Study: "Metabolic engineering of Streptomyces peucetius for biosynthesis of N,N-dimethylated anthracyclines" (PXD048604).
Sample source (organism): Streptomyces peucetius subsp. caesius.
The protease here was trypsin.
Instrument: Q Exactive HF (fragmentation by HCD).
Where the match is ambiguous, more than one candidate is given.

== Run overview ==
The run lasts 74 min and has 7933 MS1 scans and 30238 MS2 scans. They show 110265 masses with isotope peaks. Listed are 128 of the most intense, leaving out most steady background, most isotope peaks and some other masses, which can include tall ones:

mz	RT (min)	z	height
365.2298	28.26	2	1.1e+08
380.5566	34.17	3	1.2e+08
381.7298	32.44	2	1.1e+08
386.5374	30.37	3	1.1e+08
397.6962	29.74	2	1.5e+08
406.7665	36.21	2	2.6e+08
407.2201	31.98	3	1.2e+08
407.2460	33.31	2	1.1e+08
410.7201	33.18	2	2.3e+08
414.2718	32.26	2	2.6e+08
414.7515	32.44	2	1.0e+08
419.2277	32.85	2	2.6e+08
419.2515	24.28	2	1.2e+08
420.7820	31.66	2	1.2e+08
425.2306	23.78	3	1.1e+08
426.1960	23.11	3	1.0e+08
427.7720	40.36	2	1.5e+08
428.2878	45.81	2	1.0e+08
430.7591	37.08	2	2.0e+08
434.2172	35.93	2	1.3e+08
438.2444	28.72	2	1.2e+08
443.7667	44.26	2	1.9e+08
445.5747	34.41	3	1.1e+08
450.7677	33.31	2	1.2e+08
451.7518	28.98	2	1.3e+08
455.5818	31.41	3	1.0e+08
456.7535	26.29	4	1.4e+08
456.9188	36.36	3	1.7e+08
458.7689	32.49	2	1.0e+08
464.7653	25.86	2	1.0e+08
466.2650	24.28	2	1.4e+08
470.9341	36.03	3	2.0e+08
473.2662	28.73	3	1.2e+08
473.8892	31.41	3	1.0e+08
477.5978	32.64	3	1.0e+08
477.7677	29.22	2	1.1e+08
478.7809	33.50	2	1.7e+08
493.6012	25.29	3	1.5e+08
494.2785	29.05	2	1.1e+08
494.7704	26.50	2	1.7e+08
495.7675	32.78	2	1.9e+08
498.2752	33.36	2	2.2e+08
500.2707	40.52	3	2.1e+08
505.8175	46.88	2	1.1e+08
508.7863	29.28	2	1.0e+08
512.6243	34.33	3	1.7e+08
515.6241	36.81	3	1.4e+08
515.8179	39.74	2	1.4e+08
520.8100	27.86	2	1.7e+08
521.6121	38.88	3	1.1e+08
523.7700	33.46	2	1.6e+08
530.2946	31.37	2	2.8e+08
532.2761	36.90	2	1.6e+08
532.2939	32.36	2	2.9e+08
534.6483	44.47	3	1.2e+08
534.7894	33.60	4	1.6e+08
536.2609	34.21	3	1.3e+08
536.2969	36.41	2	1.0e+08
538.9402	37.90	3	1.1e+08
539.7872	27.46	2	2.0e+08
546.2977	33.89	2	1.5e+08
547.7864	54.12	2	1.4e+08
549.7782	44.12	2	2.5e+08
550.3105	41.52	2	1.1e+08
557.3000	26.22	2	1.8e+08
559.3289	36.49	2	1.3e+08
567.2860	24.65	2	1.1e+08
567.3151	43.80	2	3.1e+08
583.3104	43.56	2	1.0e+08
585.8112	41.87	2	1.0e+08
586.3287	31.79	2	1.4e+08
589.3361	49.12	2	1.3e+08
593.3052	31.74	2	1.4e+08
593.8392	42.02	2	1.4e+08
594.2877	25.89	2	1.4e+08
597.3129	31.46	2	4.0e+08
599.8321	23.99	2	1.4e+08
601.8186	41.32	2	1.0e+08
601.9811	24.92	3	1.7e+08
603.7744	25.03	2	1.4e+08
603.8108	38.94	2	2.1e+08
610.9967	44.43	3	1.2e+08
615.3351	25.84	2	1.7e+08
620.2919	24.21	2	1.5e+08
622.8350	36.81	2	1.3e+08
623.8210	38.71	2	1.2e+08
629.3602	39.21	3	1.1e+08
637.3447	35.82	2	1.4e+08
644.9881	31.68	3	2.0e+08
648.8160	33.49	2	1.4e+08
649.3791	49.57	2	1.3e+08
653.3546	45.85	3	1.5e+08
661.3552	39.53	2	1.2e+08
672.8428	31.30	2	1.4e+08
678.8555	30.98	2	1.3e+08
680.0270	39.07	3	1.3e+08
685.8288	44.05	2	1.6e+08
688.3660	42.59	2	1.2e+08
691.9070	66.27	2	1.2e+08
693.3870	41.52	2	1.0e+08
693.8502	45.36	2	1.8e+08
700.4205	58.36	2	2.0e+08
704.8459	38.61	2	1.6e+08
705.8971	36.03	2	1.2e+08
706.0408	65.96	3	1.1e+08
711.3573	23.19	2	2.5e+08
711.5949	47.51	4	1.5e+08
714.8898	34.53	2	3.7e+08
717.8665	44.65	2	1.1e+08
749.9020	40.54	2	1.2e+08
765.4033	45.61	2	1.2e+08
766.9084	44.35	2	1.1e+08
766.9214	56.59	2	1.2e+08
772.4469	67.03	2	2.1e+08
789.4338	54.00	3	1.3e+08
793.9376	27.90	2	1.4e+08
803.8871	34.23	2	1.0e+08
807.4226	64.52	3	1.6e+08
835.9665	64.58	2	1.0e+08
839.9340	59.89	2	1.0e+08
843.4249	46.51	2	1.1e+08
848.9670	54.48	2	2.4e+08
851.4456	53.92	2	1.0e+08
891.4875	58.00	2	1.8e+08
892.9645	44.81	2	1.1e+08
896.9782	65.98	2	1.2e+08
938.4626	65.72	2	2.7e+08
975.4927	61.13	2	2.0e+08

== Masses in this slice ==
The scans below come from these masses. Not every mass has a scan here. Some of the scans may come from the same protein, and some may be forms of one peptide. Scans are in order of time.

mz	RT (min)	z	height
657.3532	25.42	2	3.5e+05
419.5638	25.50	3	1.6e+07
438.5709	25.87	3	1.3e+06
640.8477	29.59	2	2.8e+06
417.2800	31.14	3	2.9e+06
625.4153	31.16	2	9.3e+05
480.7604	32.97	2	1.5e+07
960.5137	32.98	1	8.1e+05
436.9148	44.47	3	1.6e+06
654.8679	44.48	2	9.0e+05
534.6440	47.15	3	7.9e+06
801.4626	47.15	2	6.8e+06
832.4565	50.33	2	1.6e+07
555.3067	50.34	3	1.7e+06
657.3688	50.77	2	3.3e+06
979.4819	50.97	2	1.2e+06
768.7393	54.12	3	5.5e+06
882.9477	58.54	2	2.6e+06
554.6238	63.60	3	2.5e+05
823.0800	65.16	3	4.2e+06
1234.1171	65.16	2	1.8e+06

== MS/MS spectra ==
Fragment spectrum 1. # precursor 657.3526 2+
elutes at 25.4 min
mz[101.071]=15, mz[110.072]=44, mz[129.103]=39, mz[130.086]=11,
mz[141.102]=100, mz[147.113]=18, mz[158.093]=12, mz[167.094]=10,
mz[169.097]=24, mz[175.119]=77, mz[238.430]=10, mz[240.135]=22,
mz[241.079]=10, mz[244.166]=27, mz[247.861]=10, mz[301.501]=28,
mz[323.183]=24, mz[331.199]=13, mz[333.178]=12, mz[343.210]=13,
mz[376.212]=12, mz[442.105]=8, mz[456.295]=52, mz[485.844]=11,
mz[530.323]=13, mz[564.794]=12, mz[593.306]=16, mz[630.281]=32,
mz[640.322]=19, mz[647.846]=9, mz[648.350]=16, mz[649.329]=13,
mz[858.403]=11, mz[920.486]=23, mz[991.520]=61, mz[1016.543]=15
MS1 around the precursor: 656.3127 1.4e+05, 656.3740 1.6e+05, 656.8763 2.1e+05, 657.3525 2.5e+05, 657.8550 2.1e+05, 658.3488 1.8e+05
Labelled peaks: 175.119 (y1 +R), 343.210 (y3 +PA), 456.295 (y4 +L), 920.486 (y8), 991.520 (y9 +A), 593.306 (y10^2 +H[Carbamidomethyl]), 323.183 (b2 +KH[Carbamidomethyl]), 858.403 (b7), 158.093 (y1-NH3), 376.212 (b3-H2O), 648.350 (precursor-H2O^2), 141.102 (internal PA-CO), 169.097 (internal PA), 110.072 (immonium H)
ID: KH[Carbamidomethyl]ASVYDLPAR
Confidence in the match: more likely than not

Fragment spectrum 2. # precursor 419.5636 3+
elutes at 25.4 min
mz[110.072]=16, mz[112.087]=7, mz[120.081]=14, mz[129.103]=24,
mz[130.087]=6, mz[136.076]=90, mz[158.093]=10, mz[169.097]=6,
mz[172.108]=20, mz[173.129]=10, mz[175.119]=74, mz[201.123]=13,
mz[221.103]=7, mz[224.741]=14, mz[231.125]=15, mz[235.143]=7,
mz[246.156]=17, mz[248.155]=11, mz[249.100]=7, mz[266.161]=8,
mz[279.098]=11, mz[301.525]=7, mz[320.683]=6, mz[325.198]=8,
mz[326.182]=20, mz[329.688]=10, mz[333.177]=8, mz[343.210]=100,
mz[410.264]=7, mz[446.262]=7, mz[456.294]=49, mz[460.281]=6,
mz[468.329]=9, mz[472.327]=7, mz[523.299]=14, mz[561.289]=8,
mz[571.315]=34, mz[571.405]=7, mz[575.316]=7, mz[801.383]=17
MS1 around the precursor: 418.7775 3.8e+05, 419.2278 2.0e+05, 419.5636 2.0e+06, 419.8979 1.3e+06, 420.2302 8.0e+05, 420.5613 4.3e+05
Labelled peaks: 175.119 (y1 +R), 246.156 (y2 +A), 343.210 (y3 +P), 172.108 (y3^2), 456.294 (y4 +L), 571.315 (y5 +D), 266.161 (b2 +KH), 523.299 (b5 +ASV), 801.383 (b7 +YD), 158.093 (y1-NH3), 325.198 (y3-H2O), 326.182 (y3-NH3), 169.097 (internal PA), 279.098 (internal YD), 110.072 (immonium H), 112.087 (immonium R-NH3), 136.076 (immonium Y)
ID: KHASVYDLPAR
Confidence in the match: almost certain

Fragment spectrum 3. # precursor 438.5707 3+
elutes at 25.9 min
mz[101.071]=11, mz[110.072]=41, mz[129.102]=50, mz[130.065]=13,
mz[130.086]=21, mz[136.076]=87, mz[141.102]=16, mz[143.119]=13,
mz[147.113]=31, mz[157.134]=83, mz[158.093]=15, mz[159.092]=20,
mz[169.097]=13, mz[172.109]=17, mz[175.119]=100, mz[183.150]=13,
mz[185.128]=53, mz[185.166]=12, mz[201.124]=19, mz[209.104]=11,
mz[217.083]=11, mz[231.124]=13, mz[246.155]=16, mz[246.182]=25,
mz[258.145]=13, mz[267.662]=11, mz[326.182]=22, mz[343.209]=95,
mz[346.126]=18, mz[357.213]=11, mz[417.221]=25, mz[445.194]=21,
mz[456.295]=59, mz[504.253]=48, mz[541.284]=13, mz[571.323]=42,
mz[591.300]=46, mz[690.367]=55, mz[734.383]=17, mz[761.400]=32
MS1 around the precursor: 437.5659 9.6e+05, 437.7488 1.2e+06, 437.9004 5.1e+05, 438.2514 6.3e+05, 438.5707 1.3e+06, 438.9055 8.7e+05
Compared with scan 2, the neutral mass is about 57.02 Da heavier. Recurring here: scan 2's y1, y2, y3, y3^2, y4 and y5.
Labelled peaks: 175.119 (y1 +R), 246.155 (y2 +A), 343.209 (y3 +P), 172.109 (y3^2), 456.295 (y4 +L), 571.323 (y5 +D), 734.383 (y6 +Y), 417.221 (y7^2 +V), 158.093 (y1-NH3), 326.182 (y3-NH3), 141.102 (internal PA-CO), 169.097 (internal PA), 258.145 (internal ASV), 110.072 (immonium H), 136.076 (immonium Y)
ID: KH[Carbamidomethyl]ASVYDLPAR
Confidence in the match: about even
Could also be: [Carbamidomethyl]-KHASVYDLPAR - less likely
Too few site-determining ions to place the modification firmly.

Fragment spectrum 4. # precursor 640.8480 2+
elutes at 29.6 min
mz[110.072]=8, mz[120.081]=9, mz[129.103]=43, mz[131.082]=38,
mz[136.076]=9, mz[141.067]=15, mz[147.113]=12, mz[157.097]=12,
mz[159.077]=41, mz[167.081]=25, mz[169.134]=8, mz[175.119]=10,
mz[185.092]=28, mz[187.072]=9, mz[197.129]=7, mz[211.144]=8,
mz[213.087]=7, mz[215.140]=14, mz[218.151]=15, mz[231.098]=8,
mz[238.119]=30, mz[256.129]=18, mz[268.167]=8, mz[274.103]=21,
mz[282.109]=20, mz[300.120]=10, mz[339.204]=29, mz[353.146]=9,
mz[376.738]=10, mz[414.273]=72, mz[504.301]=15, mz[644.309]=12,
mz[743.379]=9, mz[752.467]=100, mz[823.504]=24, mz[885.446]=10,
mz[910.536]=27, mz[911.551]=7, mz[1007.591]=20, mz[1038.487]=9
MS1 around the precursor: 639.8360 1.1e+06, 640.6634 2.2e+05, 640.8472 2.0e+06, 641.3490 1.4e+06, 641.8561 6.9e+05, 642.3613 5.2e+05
Labelled peaks: 147.113 (y1 +K), 218.151 (y2 +A), 414.273 (y4 +PV), 752.467 (y7 +PLQ), 376.738 (y7^2), 823.504 (y8 +A), 910.536 (y9 +S), 1007.591 (y10 +P), 504.301 (y10^2), 159.077 (b2 +SA), 274.103 (b3 +D), 129.103 (y1-H2O), 141.067 (b2-H2O), 353.146 (b4-H2O), 131.082 (a2), 157.097 (internal PS-CO), 167.081 (internal PS-H2O), 169.134 (internal PV-CO), 185.092 (internal PS), 187.072 (internal AD), 197.129 (internal PV), 211.144 (internal PL), 213.087 (internal DP), 238.119 (internal PSA-H2O), 256.129 (internal PSA), 268.167 (internal PVA), 282.109 (internal DPS-H2O), 300.120 (internal DPS), 339.204 (internal PLQ)
ID: SADPSAPLQPVAK
Confidence in the match: almost certain
Protein: Nicotinate phosphoribosyltransferase (OGH68_13230, A0ABY6I676)

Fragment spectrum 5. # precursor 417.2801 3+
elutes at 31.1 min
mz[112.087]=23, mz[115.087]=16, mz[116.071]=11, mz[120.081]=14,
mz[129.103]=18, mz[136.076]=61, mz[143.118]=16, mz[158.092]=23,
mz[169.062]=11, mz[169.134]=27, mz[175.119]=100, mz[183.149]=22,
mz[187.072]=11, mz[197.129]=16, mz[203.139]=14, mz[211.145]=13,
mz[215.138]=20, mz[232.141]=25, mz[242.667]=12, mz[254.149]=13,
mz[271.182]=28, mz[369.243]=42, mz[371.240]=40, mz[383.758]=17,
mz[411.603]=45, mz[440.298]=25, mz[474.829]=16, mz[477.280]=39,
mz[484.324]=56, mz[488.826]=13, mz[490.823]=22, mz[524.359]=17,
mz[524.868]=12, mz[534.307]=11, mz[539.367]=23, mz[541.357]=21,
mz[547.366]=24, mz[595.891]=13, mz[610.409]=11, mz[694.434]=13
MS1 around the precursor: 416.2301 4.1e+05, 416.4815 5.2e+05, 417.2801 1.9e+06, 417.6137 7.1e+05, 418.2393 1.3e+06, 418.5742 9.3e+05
Labelled peaks: 175.119 (y1 +R), 484.324 (y4 +PIV), 242.667 (y4^2), 490.823 (y9^2), 547.366 (y10^2 +L), 440.298 (b4), 539.367 (b5 +V), 610.409 (b6 +A), 383.758 (b7^2 +R), 488.826 (b9^2 +PI), 158.092 (y1-NH3), 694.434 (y6-NH3), 411.603 (precursor-NH3^3), 183.149 (internal PI-CO), 211.145 (internal PI), 112.087 (immonium R-NH3)
ID: RLLGVARPIVR
Confidence in the match: almost certain

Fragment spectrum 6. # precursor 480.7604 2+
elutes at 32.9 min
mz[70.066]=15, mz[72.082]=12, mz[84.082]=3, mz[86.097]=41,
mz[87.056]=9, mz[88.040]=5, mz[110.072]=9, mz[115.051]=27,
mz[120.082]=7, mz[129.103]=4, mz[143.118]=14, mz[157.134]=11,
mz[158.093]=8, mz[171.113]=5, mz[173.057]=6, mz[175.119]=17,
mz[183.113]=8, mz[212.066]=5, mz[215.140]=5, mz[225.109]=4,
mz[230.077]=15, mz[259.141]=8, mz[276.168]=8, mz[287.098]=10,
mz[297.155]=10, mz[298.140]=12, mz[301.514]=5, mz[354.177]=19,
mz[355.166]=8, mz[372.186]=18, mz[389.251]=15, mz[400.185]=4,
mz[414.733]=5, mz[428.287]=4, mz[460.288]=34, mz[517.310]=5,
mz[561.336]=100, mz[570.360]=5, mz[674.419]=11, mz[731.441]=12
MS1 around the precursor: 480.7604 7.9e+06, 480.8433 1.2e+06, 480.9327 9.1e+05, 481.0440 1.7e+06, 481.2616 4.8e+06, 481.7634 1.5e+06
Labelled peaks: 175.119 (y1 +R), 276.168 (y2 +T), 389.251 (y3 +L), 460.288 (y4 +A), 561.336 (y5 +T), 674.419 (y6 +L), 731.441 (y7 +G), 115.051 (b2 +GG), 230.077 (b3 +D), 287.098 (b4 +G), 400.185 (b5 +L), 158.093 (y1-NH3), 259.141 (y2-NH3), 414.733 (y8-H2O^2), 212.066 (b3-H2O), 87.056 (a2), 372.186 (a5), 143.118 (internal GL-CO), 171.113 (internal GL), 173.057 (internal GD), 215.140 (internal LT), 86.097 (immonium L/I), 88.040 (immonium D)
ID: GGDGLTALTR
Confidence in the match: almost certain
Protein: Carbohydrate kinase (OGH68_34225, A0ABY6IJF9)

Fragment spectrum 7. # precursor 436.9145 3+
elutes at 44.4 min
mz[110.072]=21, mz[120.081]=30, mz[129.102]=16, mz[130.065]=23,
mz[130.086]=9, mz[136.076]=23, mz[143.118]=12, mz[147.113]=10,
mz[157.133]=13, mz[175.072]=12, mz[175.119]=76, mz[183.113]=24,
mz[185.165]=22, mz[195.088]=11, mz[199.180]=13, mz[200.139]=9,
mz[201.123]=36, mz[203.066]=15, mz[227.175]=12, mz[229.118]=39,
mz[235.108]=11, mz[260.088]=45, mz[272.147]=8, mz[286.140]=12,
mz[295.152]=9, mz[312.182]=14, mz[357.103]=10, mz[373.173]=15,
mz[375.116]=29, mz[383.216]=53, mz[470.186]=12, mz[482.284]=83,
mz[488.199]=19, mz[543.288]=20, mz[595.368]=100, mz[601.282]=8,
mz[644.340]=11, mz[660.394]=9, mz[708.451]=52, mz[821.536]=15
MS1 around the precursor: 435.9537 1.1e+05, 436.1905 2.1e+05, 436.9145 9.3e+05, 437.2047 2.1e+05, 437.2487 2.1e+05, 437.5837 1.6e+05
Labelled peaks: 175.119 (y1 +R), 383.216 (y3 +AH), 482.284 (y4 +V), 595.368 (y5 +L), 708.451 (y6 +L), 821.536 (y7 +L), 229.118 (b2 +ID), 373.173 (b4 +SG), 488.199 (b5 +D), 601.282 (b6 +L), 295.152 (y2-NH3), 470.186 (b5-H2O), 201.123 (a2), 175.072 (internal DS-CO), 199.180 (internal LL-CO), 203.066 (internal DS), 227.175 (internal LL), 260.088 (internal DSG), 286.140 (internal GDL), 375.116 (internal DSGD), 110.072 (immonium H)
ID: IDSGDLLLVAHR
Confidence in the match: almost certain
Protein: Nicotinate phosphoribosyltransferase (OGH68_13230, A0ABY6I676)

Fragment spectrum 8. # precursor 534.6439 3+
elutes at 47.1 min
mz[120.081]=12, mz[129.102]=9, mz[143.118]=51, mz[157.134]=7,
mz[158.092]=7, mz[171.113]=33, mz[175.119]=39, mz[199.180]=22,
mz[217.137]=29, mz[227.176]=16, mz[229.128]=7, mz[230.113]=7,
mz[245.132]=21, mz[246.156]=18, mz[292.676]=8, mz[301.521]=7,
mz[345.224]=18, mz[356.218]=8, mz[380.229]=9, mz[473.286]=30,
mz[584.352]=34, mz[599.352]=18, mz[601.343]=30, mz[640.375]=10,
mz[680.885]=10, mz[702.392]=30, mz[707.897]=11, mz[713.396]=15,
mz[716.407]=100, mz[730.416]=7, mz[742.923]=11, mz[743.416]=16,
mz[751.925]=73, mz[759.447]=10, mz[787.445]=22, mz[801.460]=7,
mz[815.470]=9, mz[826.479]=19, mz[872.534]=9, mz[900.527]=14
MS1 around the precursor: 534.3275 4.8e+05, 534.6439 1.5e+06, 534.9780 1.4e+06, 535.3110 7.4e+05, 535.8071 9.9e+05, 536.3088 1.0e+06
Labelled peaks: 175.119 (y1 +R), 246.156 (y2 +A), 345.224 (y3 +V), 473.286 (y4 +Q), 601.343 (y5 +Q), 702.392 (y6 +T), 815.470 (y7 +L), 680.885 (y11^2), 716.407 (y12^2 +A), 751.925 (y13^2 +A), 171.113 (b2 +VA), 640.375 (b6), 787.445 (b7 +F), 900.527 (b8 +L), 158.092 (y1-NH3), 229.128 (y2-NH3), 707.897 (y12-NH3^2), 742.923 (y13-H2O^2), 743.416 (y13-NH3^2), 143.118 (a2), 759.447 (a7), 872.534 (a8), 801.460 (precursor^2), 230.113 (internal TQ), 120.081 (immonium F)
ID: VAALREFLTQQVAR
Confidence in the match: almost certain

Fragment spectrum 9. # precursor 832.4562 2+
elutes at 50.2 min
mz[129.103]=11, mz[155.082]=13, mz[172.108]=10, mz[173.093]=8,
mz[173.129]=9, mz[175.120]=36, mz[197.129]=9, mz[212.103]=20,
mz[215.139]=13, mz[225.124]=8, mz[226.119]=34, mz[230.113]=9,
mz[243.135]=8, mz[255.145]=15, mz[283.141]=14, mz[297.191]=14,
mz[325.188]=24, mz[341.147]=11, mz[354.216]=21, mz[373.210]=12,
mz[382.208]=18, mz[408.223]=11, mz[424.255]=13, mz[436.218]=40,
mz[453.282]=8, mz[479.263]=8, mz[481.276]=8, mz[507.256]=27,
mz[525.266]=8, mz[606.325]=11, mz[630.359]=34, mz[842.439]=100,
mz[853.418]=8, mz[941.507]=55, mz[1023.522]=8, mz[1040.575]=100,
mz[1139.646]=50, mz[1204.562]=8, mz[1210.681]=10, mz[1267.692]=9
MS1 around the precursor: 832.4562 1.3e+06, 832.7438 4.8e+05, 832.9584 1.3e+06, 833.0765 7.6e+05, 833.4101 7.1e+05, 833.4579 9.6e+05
Labelled peaks: 175.120 (y1 +R), 630.359 (y5), 842.439 (y7 +PD), 941.507 (y8 +V), 1040.575 (y9 +V), 1139.646 (y10 +V), 1210.681 (y11 +A), 243.135 (b2 +EL), 525.266 (b6), 225.124 (b2-H2O), 436.218 (b5-H2O), 507.256 (b6-H2O), 606.325 (b7-H2O), 215.139 (a2), 155.082 (internal GP), 197.129 (internal VP), 212.103 (internal GPG), 226.119 (internal PGA), 283.141 (internal GPGA), 325.188 (internal LGPG), 341.147 (internal PDQ), 424.255 (internal PGAVV)
ID: ELGPGAVVVPDQIVDR
Confidence in the match: almost certain

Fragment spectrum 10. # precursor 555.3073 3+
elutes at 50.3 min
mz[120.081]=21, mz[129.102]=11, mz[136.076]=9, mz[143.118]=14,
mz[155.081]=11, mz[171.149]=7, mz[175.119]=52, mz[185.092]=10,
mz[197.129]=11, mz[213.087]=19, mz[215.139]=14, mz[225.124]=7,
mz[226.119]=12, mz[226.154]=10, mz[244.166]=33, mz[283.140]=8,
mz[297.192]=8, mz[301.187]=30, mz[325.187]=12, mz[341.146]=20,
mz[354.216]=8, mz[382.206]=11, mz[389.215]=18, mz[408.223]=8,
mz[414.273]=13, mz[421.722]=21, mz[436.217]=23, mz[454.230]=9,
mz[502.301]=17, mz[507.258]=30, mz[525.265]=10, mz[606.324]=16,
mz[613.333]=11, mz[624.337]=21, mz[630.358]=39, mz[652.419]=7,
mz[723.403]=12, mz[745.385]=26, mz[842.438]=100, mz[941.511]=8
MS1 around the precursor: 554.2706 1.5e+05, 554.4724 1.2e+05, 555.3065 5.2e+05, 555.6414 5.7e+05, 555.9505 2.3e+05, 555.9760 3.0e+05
Same neutral mass as scan 9, at another charge and at about the same time. Shared peaks include that scan's b6, y1, y5, y7 and y8.
Labelled peaks: 175.119 (y1 +R), 389.215 (y3 +VD), 502.301 (y4 +I), 630.358 (y5 +Q), 745.385 (y6 +D), 842.438 (y7 +P), 421.722 (y7^2), 941.511 (y8 +V), 454.230 (b5), 525.265 (b6 +A), 624.337 (b7 +V), 723.403 (b8 +V), 613.333 (y5-NH3), 225.124 (b2-H2O), 436.217 (b5-H2O), 507.258 (b6-H2O), 606.324 (b7-H2O), 215.139 (a2), 155.081 (internal GP), 185.092 (internal PD-CO), 197.129 (internal VP), 213.087 (internal PD), 226.119 (internal PGA), 283.140 (internal GPGA), 325.187 (internal LGPG), 341.146 (internal PDQ)
ID: ELGPGAVVVPDQIVDR
Confidence in the match: almost certain

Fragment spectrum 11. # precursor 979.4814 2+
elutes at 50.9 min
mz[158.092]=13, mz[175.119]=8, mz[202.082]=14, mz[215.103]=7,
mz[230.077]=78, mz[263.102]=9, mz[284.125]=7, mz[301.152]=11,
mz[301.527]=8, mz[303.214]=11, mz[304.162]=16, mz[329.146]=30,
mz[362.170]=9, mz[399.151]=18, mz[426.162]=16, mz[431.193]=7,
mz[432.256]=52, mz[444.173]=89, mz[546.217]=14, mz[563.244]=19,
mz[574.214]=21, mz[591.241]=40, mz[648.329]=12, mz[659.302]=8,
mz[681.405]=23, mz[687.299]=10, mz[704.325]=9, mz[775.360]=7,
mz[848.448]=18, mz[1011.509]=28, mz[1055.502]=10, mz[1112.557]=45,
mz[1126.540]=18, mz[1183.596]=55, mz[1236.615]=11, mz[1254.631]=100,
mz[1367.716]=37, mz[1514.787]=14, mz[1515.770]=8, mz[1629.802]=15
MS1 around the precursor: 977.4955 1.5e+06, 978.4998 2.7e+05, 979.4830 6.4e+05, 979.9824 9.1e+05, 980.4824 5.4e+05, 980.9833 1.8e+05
Labelled peaks: nothing assigned
ID: unassigned

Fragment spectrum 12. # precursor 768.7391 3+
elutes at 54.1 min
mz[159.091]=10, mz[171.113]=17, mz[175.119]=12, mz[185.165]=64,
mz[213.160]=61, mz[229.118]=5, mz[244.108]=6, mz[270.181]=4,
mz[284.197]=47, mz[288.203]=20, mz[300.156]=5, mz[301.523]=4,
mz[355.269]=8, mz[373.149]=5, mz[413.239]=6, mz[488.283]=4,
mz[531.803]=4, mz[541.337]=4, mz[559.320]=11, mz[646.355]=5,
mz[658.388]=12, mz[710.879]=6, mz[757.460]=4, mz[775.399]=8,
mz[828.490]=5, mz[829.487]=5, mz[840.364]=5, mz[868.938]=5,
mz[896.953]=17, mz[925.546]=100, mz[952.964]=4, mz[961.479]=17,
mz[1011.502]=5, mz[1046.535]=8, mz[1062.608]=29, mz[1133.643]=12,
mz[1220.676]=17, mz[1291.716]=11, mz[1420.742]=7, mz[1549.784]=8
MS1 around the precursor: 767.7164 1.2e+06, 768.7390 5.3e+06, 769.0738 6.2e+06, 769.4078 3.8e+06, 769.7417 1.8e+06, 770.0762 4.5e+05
Labelled peaks: 175.119 (y1 +R), 288.203 (y2 +L), 488.283 (y4 +AE), 559.320 (y5 +A), 658.388 (y6 +V), 757.460 (y7 +V), 828.490 (y8 +A), 925.546 (y9 +P), 1062.608 (y10 +H), 531.803 (y10^2), 1133.643 (y11 +A), 1220.676 (y12 +S), 1291.716 (y13 +A), 646.355 (y13^2), 1420.742 (y14 +E), 710.879 (y14^2), 1549.784 (y15 +E), 775.399 (y15^2), 896.953 (y17^2 +GW), 961.479 (y18^2 +E), 1046.535 (y20^2 +AV), 213.160 (b2 +LV), 284.197 (b3 +A), 952.964 (y18-NH3^2), 185.165 (a2), 171.113 (internal VA), 229.118 (internal VE), 244.108 (internal GW), 270.181 (internal VAV), 300.156 (internal AVE), 373.149 (internal EGW), 159.091 (immonium W)
ID: LVAVEGWEEASAHPAVVAAELR
Confidence in the match: almost certain

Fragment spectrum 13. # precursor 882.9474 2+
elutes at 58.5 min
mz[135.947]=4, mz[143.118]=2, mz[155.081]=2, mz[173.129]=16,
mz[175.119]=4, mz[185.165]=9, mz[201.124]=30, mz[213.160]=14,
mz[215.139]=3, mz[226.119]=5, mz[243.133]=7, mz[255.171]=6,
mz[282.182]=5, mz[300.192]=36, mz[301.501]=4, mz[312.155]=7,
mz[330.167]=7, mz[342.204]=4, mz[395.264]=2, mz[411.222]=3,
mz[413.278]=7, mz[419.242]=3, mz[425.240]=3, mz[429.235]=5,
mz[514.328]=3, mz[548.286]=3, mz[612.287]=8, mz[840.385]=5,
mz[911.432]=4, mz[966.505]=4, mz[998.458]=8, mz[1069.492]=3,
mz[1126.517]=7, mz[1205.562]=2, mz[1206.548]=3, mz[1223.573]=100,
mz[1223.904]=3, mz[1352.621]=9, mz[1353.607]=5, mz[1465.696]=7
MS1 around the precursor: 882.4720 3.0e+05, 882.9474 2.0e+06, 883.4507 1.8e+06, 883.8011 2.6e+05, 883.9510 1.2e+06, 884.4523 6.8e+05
Labelled peaks: 175.119 (y1 +R), 419.242 (y3 +LM), 548.286 (y4 +E), 840.385 (y6 +YE), 911.432 (y7 +A), 998.458 (y8 +S), 1069.492 (y9 +A), 1126.517 (y10 +G), 1223.573 (y11 +P), 612.287 (y11^2), 1352.621 (y12 +E), 1465.696 (y13 +L), 201.124 (b2 +SL), 300.192 (b3 +V), 413.278 (b4 +L), 1205.562 (y11-H2O), 1206.548 (y11-NH3), 282.182 (b3-H2O), 395.264 (b4-H2O), 173.129 (a2), 155.081 (internal PG), 185.165 (internal LV-CO), 213.160 (internal LV), 215.139 (internal LE-CO), 226.119 (internal PGA), 243.133 (internal LE), 342.204 (internal VLE)
ID: SLVLEPGASAYEELMR
Confidence in the match: almost certain
Protein: Carbohydrate kinase (OGH68_34225, A0ABY6IJF9)

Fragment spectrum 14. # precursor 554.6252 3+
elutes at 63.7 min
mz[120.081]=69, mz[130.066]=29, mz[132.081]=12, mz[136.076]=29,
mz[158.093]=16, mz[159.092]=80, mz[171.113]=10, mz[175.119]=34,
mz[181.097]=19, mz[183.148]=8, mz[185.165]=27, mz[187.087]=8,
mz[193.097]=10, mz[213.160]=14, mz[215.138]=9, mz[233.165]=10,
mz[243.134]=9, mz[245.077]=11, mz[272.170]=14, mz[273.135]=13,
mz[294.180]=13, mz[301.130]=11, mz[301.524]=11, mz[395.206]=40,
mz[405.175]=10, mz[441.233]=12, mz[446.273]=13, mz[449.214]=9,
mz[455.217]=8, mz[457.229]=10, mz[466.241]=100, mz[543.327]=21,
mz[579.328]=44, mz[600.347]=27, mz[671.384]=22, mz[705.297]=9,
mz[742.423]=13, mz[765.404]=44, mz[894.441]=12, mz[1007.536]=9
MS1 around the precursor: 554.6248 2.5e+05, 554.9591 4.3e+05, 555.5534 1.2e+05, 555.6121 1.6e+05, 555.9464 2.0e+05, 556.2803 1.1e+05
Labelled peaks: 175.119 (y1 +R), 395.206 (y3 +GY), 466.241 (y4 +A), 579.328 (y5 +L), 765.404 (y6 +W), 894.441 (y7 +E), 1007.536 (y8 +L), 213.160 (b2 +IV), 457.229 (b4 +DE), 158.093 (y1-NH3), 449.214 (y4-NH3), 185.165 (a2), 215.138 (internal TL), 243.134 (internal LE), 245.077 (internal DE), 441.233 (internal EPTL), 136.076 (immonium Y), 159.092 (immonium W)
ID: IVDEPTLEWLAGYR
Confidence in the match: almost certain
Protein: Nicotinate phosphoribosyltransferase (OGH68_13230, A0ABY6I676)

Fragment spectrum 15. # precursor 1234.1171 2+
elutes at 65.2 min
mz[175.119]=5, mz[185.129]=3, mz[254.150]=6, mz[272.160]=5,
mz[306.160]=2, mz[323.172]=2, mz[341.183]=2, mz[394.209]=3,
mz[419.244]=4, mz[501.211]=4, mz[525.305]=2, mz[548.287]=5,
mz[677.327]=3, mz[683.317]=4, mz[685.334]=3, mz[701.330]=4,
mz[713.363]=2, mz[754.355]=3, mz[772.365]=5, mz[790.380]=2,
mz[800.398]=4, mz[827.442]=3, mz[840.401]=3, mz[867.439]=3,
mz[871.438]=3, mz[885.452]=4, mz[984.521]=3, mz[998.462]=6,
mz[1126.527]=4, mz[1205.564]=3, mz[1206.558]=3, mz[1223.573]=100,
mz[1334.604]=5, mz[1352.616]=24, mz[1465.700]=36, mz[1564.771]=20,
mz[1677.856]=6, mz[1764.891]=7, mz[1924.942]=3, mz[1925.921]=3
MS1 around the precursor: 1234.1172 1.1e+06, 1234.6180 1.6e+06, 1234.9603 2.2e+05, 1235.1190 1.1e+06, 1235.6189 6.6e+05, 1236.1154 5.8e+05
Relative to scan 13, the neutral mass is about 702.34 Da heavier. Recurring here: scan 13's y3, y4, y6, y8, y10, y11, y12 and y13.
Labelled peaks: 175.119 (y1 +R), 306.160 (y2 +M), 419.244 (y3 +L), 548.287 (y4 +E), 677.327 (y5 +E), 840.401 (y6 +Y), 998.462 (y8 +SA), 1126.527 (y10 +GA), 1223.573 (y11 +P), 1352.616 (y12 +E), 1465.700 (y13 +L), 1564.771 (y14 +V), 1677.856 (y15 +L), 1764.891 (y16 +S), 185.129 (b2 +AL), 272.160 (b3 +S), 790.380 (b8), 1205.564 (y11-H2O), 1206.558 (y11-NH3), 1334.604 (y12-H2O), 254.150 (b3-H2O), 525.305 (b6-H2O), 685.334 (b7-H2O), 772.365 (b8-H2O), 885.452 (b9-H2O), 984.521 (b10-H2O)
ID: ALSLGTC[Carbamidomethyl]SLVLEPGASAYEELMR
Confidence in the match: almost certain
Protein: Carbohydrate kinase (OGH68_34225, A0ABY6IJF9)

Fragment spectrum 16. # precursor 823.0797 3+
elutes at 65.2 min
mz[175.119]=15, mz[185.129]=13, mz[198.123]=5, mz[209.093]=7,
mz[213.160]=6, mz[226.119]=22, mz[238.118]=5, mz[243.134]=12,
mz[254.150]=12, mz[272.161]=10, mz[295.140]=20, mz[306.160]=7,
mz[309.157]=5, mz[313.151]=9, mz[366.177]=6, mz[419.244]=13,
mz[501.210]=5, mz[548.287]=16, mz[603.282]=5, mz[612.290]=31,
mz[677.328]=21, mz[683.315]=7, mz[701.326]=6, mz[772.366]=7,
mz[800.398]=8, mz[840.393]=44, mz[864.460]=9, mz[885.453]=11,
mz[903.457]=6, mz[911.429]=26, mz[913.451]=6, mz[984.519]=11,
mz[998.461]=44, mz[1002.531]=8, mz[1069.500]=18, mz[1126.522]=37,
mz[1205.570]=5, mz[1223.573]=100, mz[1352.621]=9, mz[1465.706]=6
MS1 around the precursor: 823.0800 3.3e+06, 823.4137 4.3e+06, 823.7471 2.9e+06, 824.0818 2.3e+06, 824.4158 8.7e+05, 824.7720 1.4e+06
The same neutral mass as scan 15, at another charge and at about the same time. The peaks in common include scan 15's y4, y5, y6, y8, y10, y11, y12 and y13.
Labelled peaks: 175.119 (y1 +R), 306.160 (y2 +M), 419.244 (y3 +L), 548.287 (y4 +E), 677.328 (y5 +E), 840.393 (y6 +Y), 911.429 (y7 +A), 998.461 (y8 +S), 1069.500 (y9 +A), 1126.522 (y10 +G), 1223.573 (y11 +P), 612.290 (y11^2), 1352.621 (y12 +E), 1465.706 (y13 +L), 185.129 (b2 +AL), 272.161 (b3 +S), 903.457 (b9), 1002.531 (b10 +V), 1205.570 (y11-H2O), 603.282 (y11-H2O^2), 254.150 (b3-H2O), 772.366 (b8-H2O), 885.453 (b9-H2O), 984.519 (b10-H2O), 213.160 (internal LV), 226.119 (internal PGA), 243.134 (internal LE), 313.151 (internal PGAS)
ID: ALSLGTC[Carbamidomethyl]SLVLEPGASAYEELMR
Confidence in the match: almost certain
Protein: Carbohydrate kinase (OGH68_34225, A0ABY6IJF9)

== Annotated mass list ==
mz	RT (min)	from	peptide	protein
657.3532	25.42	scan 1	KH[Carbamidomethyl]ASVYDLPAR (uncertain)	-
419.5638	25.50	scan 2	KHASVYDLPAR	-
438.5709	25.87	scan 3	KH[Carbamidomethyl]ASVYDLPAR (uncertain)	-
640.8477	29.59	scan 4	SADPSAPLQPVAK	Nicotinate phosphoribosyltransferase (A0ABY6I676)
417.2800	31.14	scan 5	RLLGVARPIVR	-
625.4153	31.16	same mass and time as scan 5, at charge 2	RLLGVARPIVR	-
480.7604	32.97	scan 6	GGDGLTALTR	Carbohydrate kinase (A0ABY6IJF9)
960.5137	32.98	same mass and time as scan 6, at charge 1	GGDGLTALTR	Carbohydrate kinase (A0ABY6IJF9)
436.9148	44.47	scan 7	IDSGDLLLVAHR	Nicotinate phosphoribosyltransferase (A0ABY6I676)
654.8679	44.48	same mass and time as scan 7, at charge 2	IDSGDLLLVAHR	Nicotinate phosphoribosyltransferase (A0ABY6I676)
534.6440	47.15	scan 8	VAALREFLTQQVAR	-
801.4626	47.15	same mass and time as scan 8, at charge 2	VAALREFLTQQVAR	-
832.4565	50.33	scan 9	ELGPGAVVVPDQIVDR	-
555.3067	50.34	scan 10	ELGPGAVVVPDQIVDR	-
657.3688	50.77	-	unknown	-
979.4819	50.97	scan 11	unknown	-
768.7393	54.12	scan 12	LVAVEGWEEASAHPAVVAAELR	-
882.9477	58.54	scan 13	SLVLEPGASAYEELMR	Carbohydrate kinase (A0ABY6IJF9)
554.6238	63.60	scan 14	IVDEPTLEWLAGYR	Nicotinate phosphoribosyltransferase (A0ABY6I676)
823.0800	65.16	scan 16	ALSLGTC[Carbamidomethyl]SLVLEPGASAYEELMR	Carbohydrate kinase (A0ABY6IJF9)
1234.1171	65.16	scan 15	ALSLGTC[Carbamidomethyl]SLVLEPGASAYEELMR	Carbohydrate kinase (A0ABY6IJF9)

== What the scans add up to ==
- Scans 4, 7 and 14: 3 peptides of Nicotinate phosphoribosyltransferase (OGH68_13230, A0ABY6I676). These scans cover residues 86-99, 262-273 and 337-349 of its 442 residues.
- Scans 6, 13, 15 and 16: 3 peptides of Carbohydrate kinase (OGH68_34225, A0ABY6IJF9). These scans cover residues 121-143 and 213-222 of its 301 residues.